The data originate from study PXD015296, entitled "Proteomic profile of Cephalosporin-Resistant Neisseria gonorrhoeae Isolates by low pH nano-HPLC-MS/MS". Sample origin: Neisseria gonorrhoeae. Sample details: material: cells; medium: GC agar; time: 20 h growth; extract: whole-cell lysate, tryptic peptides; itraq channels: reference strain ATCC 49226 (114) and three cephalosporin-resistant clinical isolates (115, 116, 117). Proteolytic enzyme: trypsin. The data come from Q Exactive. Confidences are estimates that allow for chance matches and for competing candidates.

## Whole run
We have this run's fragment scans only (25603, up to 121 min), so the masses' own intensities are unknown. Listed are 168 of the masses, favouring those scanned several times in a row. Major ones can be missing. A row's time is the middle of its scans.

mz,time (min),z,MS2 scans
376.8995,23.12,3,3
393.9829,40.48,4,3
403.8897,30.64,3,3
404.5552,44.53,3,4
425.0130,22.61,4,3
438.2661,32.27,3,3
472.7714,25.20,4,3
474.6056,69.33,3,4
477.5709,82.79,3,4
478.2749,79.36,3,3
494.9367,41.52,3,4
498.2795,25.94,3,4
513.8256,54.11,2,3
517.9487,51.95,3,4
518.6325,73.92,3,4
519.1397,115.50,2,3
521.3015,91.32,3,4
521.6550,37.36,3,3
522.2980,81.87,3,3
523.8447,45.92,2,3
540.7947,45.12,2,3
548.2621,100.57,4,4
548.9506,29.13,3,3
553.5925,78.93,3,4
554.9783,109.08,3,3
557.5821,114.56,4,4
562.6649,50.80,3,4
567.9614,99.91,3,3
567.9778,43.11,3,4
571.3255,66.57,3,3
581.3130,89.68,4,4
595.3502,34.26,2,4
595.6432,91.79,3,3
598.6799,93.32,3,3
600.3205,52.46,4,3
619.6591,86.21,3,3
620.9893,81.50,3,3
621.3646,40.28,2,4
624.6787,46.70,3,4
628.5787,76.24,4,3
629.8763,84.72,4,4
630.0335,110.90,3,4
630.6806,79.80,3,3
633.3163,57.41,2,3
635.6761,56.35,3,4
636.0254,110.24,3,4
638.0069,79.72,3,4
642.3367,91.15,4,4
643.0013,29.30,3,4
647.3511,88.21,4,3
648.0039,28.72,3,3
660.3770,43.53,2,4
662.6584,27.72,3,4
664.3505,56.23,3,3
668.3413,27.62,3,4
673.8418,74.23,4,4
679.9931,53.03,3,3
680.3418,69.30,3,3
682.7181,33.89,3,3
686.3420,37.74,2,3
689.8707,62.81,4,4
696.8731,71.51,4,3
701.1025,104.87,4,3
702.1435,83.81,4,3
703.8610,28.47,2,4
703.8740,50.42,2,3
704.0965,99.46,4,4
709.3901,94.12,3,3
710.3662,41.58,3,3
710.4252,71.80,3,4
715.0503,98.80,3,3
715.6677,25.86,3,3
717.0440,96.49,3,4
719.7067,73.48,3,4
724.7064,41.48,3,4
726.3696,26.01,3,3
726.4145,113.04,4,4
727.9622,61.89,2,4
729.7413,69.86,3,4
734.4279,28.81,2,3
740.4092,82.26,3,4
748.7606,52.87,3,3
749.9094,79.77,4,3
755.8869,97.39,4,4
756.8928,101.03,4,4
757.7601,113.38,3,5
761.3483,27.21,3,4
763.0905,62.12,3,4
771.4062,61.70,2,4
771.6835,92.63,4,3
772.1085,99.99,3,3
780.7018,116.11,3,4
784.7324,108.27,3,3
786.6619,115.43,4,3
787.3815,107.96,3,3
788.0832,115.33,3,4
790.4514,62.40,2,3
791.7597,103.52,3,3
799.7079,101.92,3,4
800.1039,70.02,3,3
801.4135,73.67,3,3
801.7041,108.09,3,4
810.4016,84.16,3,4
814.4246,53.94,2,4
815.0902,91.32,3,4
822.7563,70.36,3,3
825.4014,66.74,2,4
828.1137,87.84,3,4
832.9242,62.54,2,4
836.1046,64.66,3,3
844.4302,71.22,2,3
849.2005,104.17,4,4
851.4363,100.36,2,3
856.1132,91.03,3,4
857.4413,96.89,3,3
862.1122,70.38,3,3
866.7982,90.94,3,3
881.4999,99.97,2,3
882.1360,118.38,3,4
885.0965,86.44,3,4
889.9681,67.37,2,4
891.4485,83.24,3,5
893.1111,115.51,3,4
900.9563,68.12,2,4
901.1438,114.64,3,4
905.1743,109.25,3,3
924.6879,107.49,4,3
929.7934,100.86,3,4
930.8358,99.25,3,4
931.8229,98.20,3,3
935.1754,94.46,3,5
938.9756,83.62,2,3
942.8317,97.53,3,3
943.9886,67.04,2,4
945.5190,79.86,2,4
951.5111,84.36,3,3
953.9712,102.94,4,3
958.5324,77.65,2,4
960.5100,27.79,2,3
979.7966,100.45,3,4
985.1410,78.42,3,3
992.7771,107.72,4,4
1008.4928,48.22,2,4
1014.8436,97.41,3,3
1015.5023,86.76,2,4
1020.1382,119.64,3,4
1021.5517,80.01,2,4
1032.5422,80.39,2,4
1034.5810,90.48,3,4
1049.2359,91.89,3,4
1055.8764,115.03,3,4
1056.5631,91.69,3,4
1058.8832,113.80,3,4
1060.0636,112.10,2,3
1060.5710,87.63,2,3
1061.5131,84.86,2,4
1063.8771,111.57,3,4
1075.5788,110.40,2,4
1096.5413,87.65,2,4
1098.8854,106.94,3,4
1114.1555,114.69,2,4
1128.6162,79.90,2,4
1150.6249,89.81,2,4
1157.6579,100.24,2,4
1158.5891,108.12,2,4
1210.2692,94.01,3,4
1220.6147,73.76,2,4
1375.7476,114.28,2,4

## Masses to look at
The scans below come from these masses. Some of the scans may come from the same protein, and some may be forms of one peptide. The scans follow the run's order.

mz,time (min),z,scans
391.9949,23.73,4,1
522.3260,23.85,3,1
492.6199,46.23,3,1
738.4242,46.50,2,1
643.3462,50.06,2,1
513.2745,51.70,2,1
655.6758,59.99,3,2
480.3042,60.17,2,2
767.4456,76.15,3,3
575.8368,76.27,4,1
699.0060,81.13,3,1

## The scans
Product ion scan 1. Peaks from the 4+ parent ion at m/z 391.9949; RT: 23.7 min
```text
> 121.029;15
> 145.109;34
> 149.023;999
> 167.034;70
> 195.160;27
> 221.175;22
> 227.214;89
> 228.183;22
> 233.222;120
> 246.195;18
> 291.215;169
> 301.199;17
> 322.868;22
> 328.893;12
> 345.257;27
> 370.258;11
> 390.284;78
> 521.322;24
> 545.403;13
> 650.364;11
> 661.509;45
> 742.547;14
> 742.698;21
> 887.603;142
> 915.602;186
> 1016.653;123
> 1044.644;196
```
Sequence: (+144.10)-K(+144.10)K(+144.10)PEEMVK(+144.10) 99%
Identified fragments: tag ion at 145.11; y1 at 291.22; b2^2 at 345.26; y2 at 390.28; y3 at 521.32; y4 at 650.36; a2 at 661.51; a4 at 887.60; b4 at 915.60; a5 at 1016.65; b5 at 1044.64

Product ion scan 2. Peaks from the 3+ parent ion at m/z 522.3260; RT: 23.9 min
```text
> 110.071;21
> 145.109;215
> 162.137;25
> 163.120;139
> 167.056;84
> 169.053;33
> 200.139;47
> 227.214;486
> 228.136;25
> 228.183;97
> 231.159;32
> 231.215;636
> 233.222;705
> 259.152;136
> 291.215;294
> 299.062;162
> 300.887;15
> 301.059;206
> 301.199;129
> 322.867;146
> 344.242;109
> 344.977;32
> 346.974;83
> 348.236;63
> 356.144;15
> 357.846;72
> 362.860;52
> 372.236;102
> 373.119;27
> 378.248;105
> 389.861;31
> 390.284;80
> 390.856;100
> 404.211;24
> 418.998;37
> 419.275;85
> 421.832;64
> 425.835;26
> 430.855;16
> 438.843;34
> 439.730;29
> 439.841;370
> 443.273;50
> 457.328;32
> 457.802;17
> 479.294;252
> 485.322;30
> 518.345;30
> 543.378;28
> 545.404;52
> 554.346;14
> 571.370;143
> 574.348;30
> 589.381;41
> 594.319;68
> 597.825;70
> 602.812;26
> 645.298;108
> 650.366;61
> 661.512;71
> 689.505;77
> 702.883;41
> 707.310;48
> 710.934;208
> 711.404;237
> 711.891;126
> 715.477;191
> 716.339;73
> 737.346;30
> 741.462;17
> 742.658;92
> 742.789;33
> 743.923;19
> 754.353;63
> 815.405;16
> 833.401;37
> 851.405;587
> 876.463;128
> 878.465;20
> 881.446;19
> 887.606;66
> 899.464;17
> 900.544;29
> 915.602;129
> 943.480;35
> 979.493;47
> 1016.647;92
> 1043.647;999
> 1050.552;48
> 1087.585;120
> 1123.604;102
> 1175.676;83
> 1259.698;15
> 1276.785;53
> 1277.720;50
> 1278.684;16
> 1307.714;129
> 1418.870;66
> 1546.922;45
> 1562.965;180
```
The same neutral mass as scan 1, in a different charge state and at about the same time. Recurring here: scan 1's b4, y1, y2 and y4.
Sequence: (+144.10)-K(+144.10)K(+144.10)PEEMVK(+144.10) 90%
Identified fragments: tag ion at 145.11; y1 at 291.22; y2 at 390.28; y4 at 650.37; a2 at 661.51; b2 at 689.51; y6 at 876.46; a4 at 887.61; b4 at 915.60; b6 at 1175.68
Another precursor seems to contribute: (+144.10)-NIAK(+144.10)PC(+57.02)DTSK(+144.10) (3+, m/z 522.63): b2 at 372.24; y2 at 378.25; b3 at 443.27; y3 at 479.29; y4 at 594.32; y5 at 754.35; y6 at 851.41; b7 at 1087.59; y7 at 1123.60

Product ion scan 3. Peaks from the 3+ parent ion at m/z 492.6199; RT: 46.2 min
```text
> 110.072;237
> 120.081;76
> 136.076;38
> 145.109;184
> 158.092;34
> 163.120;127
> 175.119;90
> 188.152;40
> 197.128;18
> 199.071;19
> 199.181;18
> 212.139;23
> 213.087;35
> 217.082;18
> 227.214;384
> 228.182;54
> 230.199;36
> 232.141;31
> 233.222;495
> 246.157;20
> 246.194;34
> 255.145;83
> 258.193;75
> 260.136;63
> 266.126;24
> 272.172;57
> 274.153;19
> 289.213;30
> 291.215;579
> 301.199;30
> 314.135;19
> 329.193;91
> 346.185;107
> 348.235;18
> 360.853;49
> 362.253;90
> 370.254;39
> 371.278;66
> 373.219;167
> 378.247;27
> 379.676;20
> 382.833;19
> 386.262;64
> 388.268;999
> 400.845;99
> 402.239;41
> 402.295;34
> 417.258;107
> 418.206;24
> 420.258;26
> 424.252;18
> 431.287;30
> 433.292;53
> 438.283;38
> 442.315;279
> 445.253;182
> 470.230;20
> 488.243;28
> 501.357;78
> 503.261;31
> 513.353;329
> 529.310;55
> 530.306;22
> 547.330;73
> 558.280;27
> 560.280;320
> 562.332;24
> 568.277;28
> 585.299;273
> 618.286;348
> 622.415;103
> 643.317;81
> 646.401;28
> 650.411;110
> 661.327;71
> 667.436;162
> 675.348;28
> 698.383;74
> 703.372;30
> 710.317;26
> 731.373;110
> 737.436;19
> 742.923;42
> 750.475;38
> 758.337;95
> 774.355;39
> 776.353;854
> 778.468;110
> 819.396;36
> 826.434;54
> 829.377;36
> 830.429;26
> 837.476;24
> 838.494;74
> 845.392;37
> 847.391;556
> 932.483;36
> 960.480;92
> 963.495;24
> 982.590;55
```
Sequence: (+144.10)-LLAAHQLPDTPR 99%
Identified fragments: imm. H at 110.07; tag ion at 145.11; y1-17 at 158.09; y1 at 175.12; a1 at 230.20; y2-17 at 255.15; b1 at 258.19; y2 at 272.17; int PDT at 314.14; b2 at 371.28; y3 at 373.22; b3 at 442.32; y4 at 488.24; b4 at 513.35; y5-17 at 568.28; y5 at 585.30; a5 at 622.42; b5 at 650.41; y6 at 698.38; a6 at 750.48; b6 at 778.47; y7 at 826.43; y8 at 963.50

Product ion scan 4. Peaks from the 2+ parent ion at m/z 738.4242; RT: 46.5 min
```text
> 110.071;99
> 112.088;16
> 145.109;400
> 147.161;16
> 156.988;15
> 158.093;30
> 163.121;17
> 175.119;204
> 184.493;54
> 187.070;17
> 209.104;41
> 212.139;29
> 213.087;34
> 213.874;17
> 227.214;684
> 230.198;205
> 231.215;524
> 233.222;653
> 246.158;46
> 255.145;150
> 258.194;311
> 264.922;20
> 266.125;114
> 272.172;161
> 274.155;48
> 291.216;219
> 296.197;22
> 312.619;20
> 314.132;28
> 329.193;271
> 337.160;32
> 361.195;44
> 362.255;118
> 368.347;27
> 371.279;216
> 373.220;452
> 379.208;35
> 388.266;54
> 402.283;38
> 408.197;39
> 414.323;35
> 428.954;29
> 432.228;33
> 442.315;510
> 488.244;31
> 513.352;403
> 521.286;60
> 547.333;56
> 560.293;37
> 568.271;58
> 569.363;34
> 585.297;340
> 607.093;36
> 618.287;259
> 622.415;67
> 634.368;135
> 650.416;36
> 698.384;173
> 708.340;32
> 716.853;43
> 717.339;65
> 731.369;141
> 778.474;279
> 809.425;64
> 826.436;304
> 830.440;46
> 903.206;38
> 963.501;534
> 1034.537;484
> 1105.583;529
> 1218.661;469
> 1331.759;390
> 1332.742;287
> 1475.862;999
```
The same neutral mass as scan 3, in a different charge state and at about the same time. The peaks in common include scan 3's y1, y2, y3, y4, y5, y6, y7 and y8.
Sequence: (+144.10)-LLAAHQLPDTPR 99%
Identified fragments: imm. H at 110.07; imm. R-17 at 112.09; tag ion at 145.11; y1-17 at 158.09; y1 at 175.12; int AH at 209.10; int PD at 213.09; a1 at 230.20; y2-17 at 255.15; b1 at 258.19; int HQ at 266.13; y2 at 272.17; int PDT at 314.13; int AHQ at 337.16; b2 at 371.28; y3 at 373.22; int HQL at 379.21; int AAHQ at 408.20; a3 at 414.32; b3 at 442.32; y4 at 488.24; b4 at 513.35; y5-17 at 568.27; y5 at 585.30; a5 at 622.42; b5 at 650.42; y6 at 698.38; b6 at 778.47; y7 at 826.44; y8 at 963.50; y9 at 1034.54; y10 at 1105.58; y11 at 1218.66

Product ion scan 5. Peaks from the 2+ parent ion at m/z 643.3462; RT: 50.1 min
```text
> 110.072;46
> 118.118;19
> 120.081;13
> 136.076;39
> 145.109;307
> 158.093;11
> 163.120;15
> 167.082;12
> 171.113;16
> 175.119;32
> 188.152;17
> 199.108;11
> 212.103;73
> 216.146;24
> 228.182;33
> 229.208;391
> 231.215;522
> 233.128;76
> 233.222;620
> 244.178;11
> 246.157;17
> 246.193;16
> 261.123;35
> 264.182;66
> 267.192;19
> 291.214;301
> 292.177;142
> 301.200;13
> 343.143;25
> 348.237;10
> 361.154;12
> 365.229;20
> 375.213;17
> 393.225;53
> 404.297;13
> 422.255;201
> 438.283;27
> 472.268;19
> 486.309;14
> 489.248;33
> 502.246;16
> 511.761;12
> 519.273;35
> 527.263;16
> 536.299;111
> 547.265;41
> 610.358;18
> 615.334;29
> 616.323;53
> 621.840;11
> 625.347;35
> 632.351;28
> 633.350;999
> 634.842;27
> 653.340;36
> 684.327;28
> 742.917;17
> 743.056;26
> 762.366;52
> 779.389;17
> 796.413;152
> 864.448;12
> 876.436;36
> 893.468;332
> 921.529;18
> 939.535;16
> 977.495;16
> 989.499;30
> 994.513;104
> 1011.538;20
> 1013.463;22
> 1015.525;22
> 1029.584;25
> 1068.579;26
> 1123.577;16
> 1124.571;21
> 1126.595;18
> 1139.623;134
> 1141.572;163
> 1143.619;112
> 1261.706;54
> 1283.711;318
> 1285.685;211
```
Sequence: (+144.10)-FTPYPNMK(+144.10) 99%
Identified fragments: imm. F at 120.08; imm. Y at 136.08; tag ion at 145.11; int TP-28 at 171.11; int TP at 199.11; int PN at 212.10; int PY-28 at 233.13; int PY at 261.12; a1 at 264.18; y1 at 291.21; b1 at 292.18; int PNM at 343.14; a2 at 365.23; b2-18 at 375.21; b2 at 393.23; y2 at 422.26; b3-18 at 472.27; y7-17^2 at 489.25; y3-17 at 519.27; y3 at 536.30; y4-17 at 616.32; a4 at 625.35; y4 at 633.35; b4 at 653.34; y5-17 at 779.39; y5 at 796.41; y6-17 at 876.44; y6 at 893.47; y7-17 at 977.50; y7 at 994.51; prec at 1285.69

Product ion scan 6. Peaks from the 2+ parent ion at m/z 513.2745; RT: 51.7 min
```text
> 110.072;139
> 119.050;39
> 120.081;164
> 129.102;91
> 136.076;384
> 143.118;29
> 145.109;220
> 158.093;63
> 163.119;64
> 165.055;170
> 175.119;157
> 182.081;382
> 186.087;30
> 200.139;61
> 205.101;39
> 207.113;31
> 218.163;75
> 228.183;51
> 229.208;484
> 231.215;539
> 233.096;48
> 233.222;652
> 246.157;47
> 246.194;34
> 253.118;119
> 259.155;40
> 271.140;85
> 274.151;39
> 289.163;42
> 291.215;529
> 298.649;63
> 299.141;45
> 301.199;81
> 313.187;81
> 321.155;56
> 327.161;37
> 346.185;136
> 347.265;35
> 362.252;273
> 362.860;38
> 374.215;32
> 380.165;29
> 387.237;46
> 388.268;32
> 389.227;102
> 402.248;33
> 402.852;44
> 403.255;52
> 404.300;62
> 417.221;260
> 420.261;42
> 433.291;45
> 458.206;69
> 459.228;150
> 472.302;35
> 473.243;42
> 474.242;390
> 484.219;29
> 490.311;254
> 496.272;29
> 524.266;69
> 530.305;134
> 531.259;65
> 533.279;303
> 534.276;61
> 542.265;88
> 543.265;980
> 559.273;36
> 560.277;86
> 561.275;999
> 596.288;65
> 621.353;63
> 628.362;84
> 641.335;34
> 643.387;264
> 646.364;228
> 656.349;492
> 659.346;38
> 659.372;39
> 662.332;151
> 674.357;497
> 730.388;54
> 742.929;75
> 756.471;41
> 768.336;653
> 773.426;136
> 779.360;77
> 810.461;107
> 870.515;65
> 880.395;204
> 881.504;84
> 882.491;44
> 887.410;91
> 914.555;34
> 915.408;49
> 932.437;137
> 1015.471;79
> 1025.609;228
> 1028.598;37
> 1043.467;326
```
Sequence: (+144.10)-GSGAGSLVAY 99%
Identified fragments: imm. Y at 136.08; tag ion at 145.11; y1 at 182.08; int GAG at 186.09; y2 at 253.12; b2 at 289.16; b3 at 346.19; a4 at 389.23; b4 at 417.22; b5 at 474.24; a6 at 533.28; b6-18 at 543.27; b6 at 561.28; a7 at 646.36; b7-18 at 656.35; b7 at 674.36; b8 at 773.43

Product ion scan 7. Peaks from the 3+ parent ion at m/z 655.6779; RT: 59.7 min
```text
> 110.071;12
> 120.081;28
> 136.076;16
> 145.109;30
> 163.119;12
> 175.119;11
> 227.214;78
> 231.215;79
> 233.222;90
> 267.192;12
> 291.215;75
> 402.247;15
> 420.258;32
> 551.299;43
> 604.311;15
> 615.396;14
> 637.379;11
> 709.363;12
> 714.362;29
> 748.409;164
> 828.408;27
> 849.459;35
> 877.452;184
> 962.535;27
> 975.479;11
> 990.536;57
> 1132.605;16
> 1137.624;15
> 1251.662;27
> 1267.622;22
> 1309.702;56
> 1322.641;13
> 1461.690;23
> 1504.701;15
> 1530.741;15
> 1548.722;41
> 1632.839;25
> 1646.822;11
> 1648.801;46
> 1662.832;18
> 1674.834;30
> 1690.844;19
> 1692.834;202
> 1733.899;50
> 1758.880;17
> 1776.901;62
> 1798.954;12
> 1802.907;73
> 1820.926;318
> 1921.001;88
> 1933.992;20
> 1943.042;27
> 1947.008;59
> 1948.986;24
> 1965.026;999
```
Sequence: (+144.10)-EK(+144.10)SDEIFNYMEK(+144.10) 90%
Identified fragments: imm. F at 120.08; imm. Y at 136.08; tag ion at 145.11; y1 at 291.22; y2-18 at 402.25; y2 at 420.26; y3 at 551.30; int K(+144.10)SDE at 604.31; y4 at 714.36; b4 at 748.41; y5 at 828.41; a5 at 849.46; b5 at 877.45; a6 at 962.54; y6 at 975.48; b6 at 990.54; y11-17 at 1674.83

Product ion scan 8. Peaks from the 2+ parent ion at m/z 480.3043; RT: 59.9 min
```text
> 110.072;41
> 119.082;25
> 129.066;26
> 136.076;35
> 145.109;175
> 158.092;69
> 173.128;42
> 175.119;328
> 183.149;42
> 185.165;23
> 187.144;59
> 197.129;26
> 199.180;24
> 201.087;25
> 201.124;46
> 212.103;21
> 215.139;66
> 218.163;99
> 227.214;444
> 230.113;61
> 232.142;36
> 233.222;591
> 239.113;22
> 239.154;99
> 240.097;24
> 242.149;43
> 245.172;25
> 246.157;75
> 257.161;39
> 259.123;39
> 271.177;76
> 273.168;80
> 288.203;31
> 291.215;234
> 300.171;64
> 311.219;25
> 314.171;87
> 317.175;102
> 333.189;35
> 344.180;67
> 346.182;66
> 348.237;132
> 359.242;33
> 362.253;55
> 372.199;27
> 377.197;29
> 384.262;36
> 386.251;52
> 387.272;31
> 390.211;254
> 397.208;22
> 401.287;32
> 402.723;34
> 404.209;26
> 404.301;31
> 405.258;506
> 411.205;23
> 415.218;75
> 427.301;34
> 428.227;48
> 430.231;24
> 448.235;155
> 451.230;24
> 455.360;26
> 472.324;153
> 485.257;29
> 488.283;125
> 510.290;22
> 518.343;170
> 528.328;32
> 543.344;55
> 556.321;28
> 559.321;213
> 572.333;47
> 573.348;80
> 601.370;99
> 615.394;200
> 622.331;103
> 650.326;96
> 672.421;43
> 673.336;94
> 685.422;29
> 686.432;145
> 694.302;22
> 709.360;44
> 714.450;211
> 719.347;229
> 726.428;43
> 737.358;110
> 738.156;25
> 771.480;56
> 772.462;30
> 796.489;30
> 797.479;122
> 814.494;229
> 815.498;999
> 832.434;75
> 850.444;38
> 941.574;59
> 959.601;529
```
Sequence: (+144.10)-TLEALIR 99%
Identified fragments: tag ion at 145.11; y1-17 at 158.09; y1 at 175.12; a1 at 218.16; b1 at 246.16; y2-17 at 271.18; y2 at 288.20; b2 at 359.24; y3-17 at 384.26; y3 at 401.29; y4 at 472.32; b3 at 488.28; b4 at 559.32; y5 at 601.37; y6 at 714.45; prec at 959.60

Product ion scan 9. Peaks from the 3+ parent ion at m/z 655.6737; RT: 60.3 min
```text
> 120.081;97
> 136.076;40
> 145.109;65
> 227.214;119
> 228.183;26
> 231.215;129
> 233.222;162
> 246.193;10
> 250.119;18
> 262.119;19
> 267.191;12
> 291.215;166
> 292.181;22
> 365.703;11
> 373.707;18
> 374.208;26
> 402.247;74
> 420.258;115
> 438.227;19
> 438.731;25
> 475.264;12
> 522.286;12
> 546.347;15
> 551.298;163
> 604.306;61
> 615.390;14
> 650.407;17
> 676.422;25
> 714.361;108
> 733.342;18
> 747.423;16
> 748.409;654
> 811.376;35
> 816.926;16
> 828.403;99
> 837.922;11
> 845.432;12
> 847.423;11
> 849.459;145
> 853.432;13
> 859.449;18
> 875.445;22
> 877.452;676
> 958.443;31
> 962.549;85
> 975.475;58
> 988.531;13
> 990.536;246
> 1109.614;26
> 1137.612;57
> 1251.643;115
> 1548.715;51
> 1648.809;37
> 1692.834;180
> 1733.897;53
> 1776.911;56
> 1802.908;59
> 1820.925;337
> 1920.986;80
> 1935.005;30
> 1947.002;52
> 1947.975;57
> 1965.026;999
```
The same precursor as scan 7. Shared peaks include scan 7's b5, b6, y1, y2, y3, y4, y5 and y6.
Sequence: (+144.10)-EK(+144.10)SDEIFNYMEK(+144.10) 99%
Identified fragments: imm. F at 120.08; imm. Y at 136.08; tag ion at 145.11; int FN at 262.12; y1 at 291.22; b4-18^2 at 365.70; y2-18 at 402.25; y2 at 420.26; int K(+144.10)SD at 475.26; b2 at 546.35; y3 at 551.30; int K(+144.10)SDE at 604.31; y4 at 714.36; b4 at 748.41; y5-17 at 811.38; y5 at 828.40; y11-17^2 at 837.92; a5 at 849.46; b5 at 877.45; y6-17 at 958.44; y6 at 975.48; b6 at 990.54; a7 at 1109.61; b7 at 1137.61; b8 at 1251.64

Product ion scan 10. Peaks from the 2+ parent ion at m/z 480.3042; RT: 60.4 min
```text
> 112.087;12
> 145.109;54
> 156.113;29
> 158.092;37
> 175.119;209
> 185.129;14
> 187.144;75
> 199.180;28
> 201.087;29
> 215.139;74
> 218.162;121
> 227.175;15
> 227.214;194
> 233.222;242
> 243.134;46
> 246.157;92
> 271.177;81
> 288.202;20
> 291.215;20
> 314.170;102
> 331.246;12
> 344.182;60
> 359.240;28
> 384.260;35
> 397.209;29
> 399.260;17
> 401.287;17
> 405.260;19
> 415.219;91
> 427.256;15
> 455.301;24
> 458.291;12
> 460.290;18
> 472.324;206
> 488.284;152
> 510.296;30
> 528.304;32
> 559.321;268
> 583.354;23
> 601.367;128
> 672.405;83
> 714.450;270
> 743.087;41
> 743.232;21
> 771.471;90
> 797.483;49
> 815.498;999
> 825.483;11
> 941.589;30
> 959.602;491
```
Same precursor as scan 8. Shared peaks include scan 8's b3, b4, y1, y2, y3, y4, y5 and y6.
Sequence: (+144.10)-TLEALIR 99%
Identified fragments: imm. R-17 at 112.09; tag ion at 145.11; y1-17 at 158.09; y1 at 175.12; a1 at 218.16; b1 at 246.16; y2-17 at 271.18; y2 at 288.20; int LEA at 314.17; a2 at 331.25; b2 at 359.24; y3-17 at 384.26; y3 at 401.29; int LEAL at 427.26; y4-17 at 455.30; a3 at 460.29; y4 at 472.32; b3 at 488.28; b4 at 559.32; y5-18 at 583.35; y5 at 601.37; b5 at 672.41; y6 at 714.45; prec at 959.60

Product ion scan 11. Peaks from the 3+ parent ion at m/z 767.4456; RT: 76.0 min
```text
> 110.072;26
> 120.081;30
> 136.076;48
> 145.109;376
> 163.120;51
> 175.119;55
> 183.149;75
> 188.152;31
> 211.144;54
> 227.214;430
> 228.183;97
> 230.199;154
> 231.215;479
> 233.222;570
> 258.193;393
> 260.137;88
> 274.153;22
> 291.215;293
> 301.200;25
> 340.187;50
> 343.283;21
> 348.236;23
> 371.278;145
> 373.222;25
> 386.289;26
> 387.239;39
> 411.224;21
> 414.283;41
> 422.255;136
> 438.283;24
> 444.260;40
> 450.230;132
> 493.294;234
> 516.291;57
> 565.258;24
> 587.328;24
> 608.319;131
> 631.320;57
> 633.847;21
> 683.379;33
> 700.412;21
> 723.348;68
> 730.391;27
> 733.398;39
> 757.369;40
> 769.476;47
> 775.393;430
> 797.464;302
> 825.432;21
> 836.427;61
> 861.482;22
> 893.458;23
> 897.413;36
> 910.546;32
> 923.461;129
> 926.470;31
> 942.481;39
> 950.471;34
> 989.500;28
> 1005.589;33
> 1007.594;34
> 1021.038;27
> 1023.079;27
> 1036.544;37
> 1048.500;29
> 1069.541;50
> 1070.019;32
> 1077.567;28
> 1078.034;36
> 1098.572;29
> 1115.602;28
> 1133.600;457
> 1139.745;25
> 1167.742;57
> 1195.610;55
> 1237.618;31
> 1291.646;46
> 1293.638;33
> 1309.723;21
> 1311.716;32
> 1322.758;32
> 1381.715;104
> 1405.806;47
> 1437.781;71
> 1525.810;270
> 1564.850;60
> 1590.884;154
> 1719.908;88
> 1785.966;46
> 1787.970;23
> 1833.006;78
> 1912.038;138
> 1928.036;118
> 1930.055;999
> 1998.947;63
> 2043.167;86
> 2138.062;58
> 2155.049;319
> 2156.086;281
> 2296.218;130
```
Sequence: (+144.10)-LIPLEANK(+144.10)PLSLDDAMK(+144.10) 99%
Identified fragments: tag ion at 145.11; a1 at 230.20; b1 at 258.19; y1 at 291.22; int PLE at 340.19; a2 at 343.28; b2 at 371.28; int PLEA at 411.22; y2 at 422.26; y3 at 493.29; int EANK(+144.10) at 587.33; y4 at 608.32; y5 at 723.35; int PLEANK(+144.10) at 797.46; y6 at 836.43; y7 at 923.46; y8 at 1036.54; y9-18 at 1115.60; y9 at 1133.60; a8 at 1139.75; b8 at 1167.74; y10 at 1405.81; y12 at 1590.88; y13 at 1719.91; y14 at 1833.01; y15-18 at 1912.04; y15 at 1930.06

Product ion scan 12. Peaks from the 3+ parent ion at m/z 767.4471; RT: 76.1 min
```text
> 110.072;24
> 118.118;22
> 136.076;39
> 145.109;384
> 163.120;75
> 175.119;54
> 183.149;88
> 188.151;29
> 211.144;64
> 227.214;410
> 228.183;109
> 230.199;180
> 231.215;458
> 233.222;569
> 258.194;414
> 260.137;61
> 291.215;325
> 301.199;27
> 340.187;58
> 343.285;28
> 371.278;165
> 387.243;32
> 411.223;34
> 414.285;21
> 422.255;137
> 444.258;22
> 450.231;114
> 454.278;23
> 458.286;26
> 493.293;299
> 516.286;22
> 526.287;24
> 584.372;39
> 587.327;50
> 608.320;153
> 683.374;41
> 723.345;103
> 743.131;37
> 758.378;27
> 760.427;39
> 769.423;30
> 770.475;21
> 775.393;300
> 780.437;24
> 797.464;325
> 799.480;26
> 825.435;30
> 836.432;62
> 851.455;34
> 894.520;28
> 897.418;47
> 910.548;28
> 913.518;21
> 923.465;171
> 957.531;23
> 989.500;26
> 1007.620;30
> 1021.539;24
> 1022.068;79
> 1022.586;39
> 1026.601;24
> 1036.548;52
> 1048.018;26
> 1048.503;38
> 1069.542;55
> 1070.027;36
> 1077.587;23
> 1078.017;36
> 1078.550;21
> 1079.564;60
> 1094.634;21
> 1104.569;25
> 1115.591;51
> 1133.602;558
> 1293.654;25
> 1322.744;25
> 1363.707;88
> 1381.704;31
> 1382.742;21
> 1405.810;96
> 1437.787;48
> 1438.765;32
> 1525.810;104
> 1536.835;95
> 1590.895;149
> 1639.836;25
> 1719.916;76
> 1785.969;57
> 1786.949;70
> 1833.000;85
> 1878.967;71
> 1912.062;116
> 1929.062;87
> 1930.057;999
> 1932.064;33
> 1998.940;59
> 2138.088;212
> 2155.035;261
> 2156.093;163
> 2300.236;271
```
Same precursor as scan 11 and at about the same time. The peaks in common include scan 11's y6, y7, y8, y9, y10, y13, y14 and y15.
Sequence: (+144.10)-LIPLEANK(+144.10)PLSLDDAMK(+144.10) 99%
Identified fragments: tag ion at 145.11; int IP-28 at 183.15; int IP at 211.14; a1 at 230.20; b1 at 258.19; y1 at 291.22; int PLE at 340.19; a2 at 343.29; b2 at 371.28; int PLEA at 411.22; y2 at 422.26; int ANK(+144.10) at 458.29; y3 at 493.29; int PLSLD at 526.29; b8^2 at 584.37; int EANK(+144.10) at 587.33; y4 at 608.32; y5 at 723.35; y11^2 at 760.43; int PLEANK(+144.10) at 797.46; y6 at 836.43; y13-18^2 at 851.46; y7 at 923.47; y16^2 at 1022.07; y8 at 1036.55; y9-18 at 1115.59; y9 at 1133.60; y10 at 1405.81; y13 at 1719.92; y14 at 1833.00; y15-18 at 1912.06; y15 at 1930.06

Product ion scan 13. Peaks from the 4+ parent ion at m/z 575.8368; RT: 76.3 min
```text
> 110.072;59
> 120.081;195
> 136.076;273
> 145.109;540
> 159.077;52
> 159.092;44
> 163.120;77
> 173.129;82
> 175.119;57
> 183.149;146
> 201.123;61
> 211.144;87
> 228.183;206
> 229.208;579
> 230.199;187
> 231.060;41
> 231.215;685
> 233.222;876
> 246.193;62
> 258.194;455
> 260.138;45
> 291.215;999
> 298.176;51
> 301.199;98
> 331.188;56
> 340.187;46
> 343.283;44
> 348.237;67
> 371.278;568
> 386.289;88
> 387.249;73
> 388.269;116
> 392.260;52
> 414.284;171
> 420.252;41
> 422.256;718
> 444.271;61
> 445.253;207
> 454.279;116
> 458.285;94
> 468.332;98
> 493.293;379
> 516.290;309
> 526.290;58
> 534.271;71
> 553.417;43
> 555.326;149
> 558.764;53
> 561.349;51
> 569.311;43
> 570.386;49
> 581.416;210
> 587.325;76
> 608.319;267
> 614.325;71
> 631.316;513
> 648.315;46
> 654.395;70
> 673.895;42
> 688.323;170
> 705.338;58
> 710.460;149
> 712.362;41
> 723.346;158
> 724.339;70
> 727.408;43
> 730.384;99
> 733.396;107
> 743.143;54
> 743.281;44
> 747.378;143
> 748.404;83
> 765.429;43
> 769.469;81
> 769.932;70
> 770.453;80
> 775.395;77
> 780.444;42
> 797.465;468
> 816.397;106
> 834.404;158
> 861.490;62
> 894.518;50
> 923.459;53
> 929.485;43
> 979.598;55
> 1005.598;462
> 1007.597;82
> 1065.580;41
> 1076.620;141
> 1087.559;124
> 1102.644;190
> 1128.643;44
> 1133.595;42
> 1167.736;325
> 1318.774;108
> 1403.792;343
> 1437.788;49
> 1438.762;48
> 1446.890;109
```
The same neutral mass as scan 12, in a different charge state and at about the same time. The peaks in common include that scan's b2, y1, y2, y3, y4, y5, y7 and y9.
Sequence: (+144.10)-LIPLEANK(+144.10)PLSLDDAMK(+144.10) 99%
Identified fragments: tag ion at 145.11; a1 at 230.20; b1 at 258.19; y1 at 291.22; int PLS at 298.18; int PLE at 340.19; a2 at 343.28; b2 at 371.28; y2 at 422.26; int ANK(+144.10) at 458.29; b3 at 468.33; y3 at 493.29; int PLSLD at 526.29; a4 at 553.42; b4 at 581.42; int EANK(+144.10) at 587.33; y4 at 608.32; y5-18 at 705.34; b5 at 710.46; y5 at 723.35; int PLEANK(+144.10) at 797.47; y7 at 923.46; y9 at 1133.60; b8 at 1167.74; b11-18 at 1446.89

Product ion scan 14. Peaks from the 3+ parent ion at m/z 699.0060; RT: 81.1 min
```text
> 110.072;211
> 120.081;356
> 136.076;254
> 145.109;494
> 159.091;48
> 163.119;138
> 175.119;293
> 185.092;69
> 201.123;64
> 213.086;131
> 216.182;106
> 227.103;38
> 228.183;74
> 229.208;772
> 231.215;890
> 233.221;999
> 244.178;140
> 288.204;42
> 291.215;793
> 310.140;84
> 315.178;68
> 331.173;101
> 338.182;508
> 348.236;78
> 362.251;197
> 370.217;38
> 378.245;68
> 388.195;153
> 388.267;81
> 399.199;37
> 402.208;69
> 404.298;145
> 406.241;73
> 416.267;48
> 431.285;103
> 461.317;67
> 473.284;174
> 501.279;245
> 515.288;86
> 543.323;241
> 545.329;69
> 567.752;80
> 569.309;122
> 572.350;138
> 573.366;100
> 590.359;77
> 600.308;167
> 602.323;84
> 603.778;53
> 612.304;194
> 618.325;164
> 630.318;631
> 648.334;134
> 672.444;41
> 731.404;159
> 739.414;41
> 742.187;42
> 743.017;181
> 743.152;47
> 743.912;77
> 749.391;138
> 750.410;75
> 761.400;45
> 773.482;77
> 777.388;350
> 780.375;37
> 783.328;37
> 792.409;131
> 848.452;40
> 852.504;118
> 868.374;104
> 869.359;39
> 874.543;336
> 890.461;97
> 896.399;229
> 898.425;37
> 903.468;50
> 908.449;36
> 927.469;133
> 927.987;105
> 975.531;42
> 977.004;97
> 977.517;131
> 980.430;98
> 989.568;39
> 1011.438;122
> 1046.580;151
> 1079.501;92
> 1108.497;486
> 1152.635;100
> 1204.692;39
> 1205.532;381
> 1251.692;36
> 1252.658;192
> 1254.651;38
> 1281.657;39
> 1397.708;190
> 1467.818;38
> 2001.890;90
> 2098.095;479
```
Sequence: (+144.10)-AN(+0.98)GIEFLPPDINESDYR 98%
Identified fragments: imm. F at 120.08; imm. Y at 136.08; tag ion at 145.11; y1 at 175.12; int PPD at 310.14; b2 at 331.17; y2 at 338.18; b3 at 388.20; a4 at 473.28; b4 at 501.28; a5 at 602.32; b5-18 at 612.30; b5 at 630.32; a6 at 749.39; b6 at 777.39; y6 at 783.33; y7 at 896.40; y8 at 1011.44; y9 at 1108.50; y10 at 1205.53

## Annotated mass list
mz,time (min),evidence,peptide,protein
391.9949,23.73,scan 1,(+144.10)-K(+144.10)K(+144.10)PEEMVK(+144.10),dnaE
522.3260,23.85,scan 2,(+144.10)-K(+144.10)K(+144.10)PEEMVK(+144.10),dnaE
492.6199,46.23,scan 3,(+144.10)-LLAAHQLPDTPR,dnaE
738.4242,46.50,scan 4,(+144.10)-LLAAHQLPDTPR,dnaE
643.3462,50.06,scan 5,(+144.10)-FTPYPNMK(+144.10),dnaE
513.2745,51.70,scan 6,(+144.10)-GSGAGSLVAY,dnaE
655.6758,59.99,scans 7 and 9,(+144.10)-EK(+144.10)SDEIFNYMEK(+144.10),dnaE
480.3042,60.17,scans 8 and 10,(+144.10)-TLEALIR,dnaE
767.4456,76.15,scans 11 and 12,(+144.10)-LIPLEANK(+144.10)PLSLDDAMK(+144.10),dnaE
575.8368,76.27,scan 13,(+144.10)-LIPLEANK(+144.10)PLSLDDAMK(+144.10),dnaE
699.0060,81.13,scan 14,(+144.10)-AN(+0.98)GIEFLPPDINESDYR,dnaE

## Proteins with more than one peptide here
- Scans 1, 2, 3, 4, 5, 6, 7, 8, 9, 10, 11, 12, 13 and 14: 8 peptides of DNA polymerase III subunit alpha (dnaE, A0A1D3FV09). These scans cover residues 367-376, 466-482, 708-715, 732-743, 799-823, 871-877 and 1086-1097 of its 1144 residues.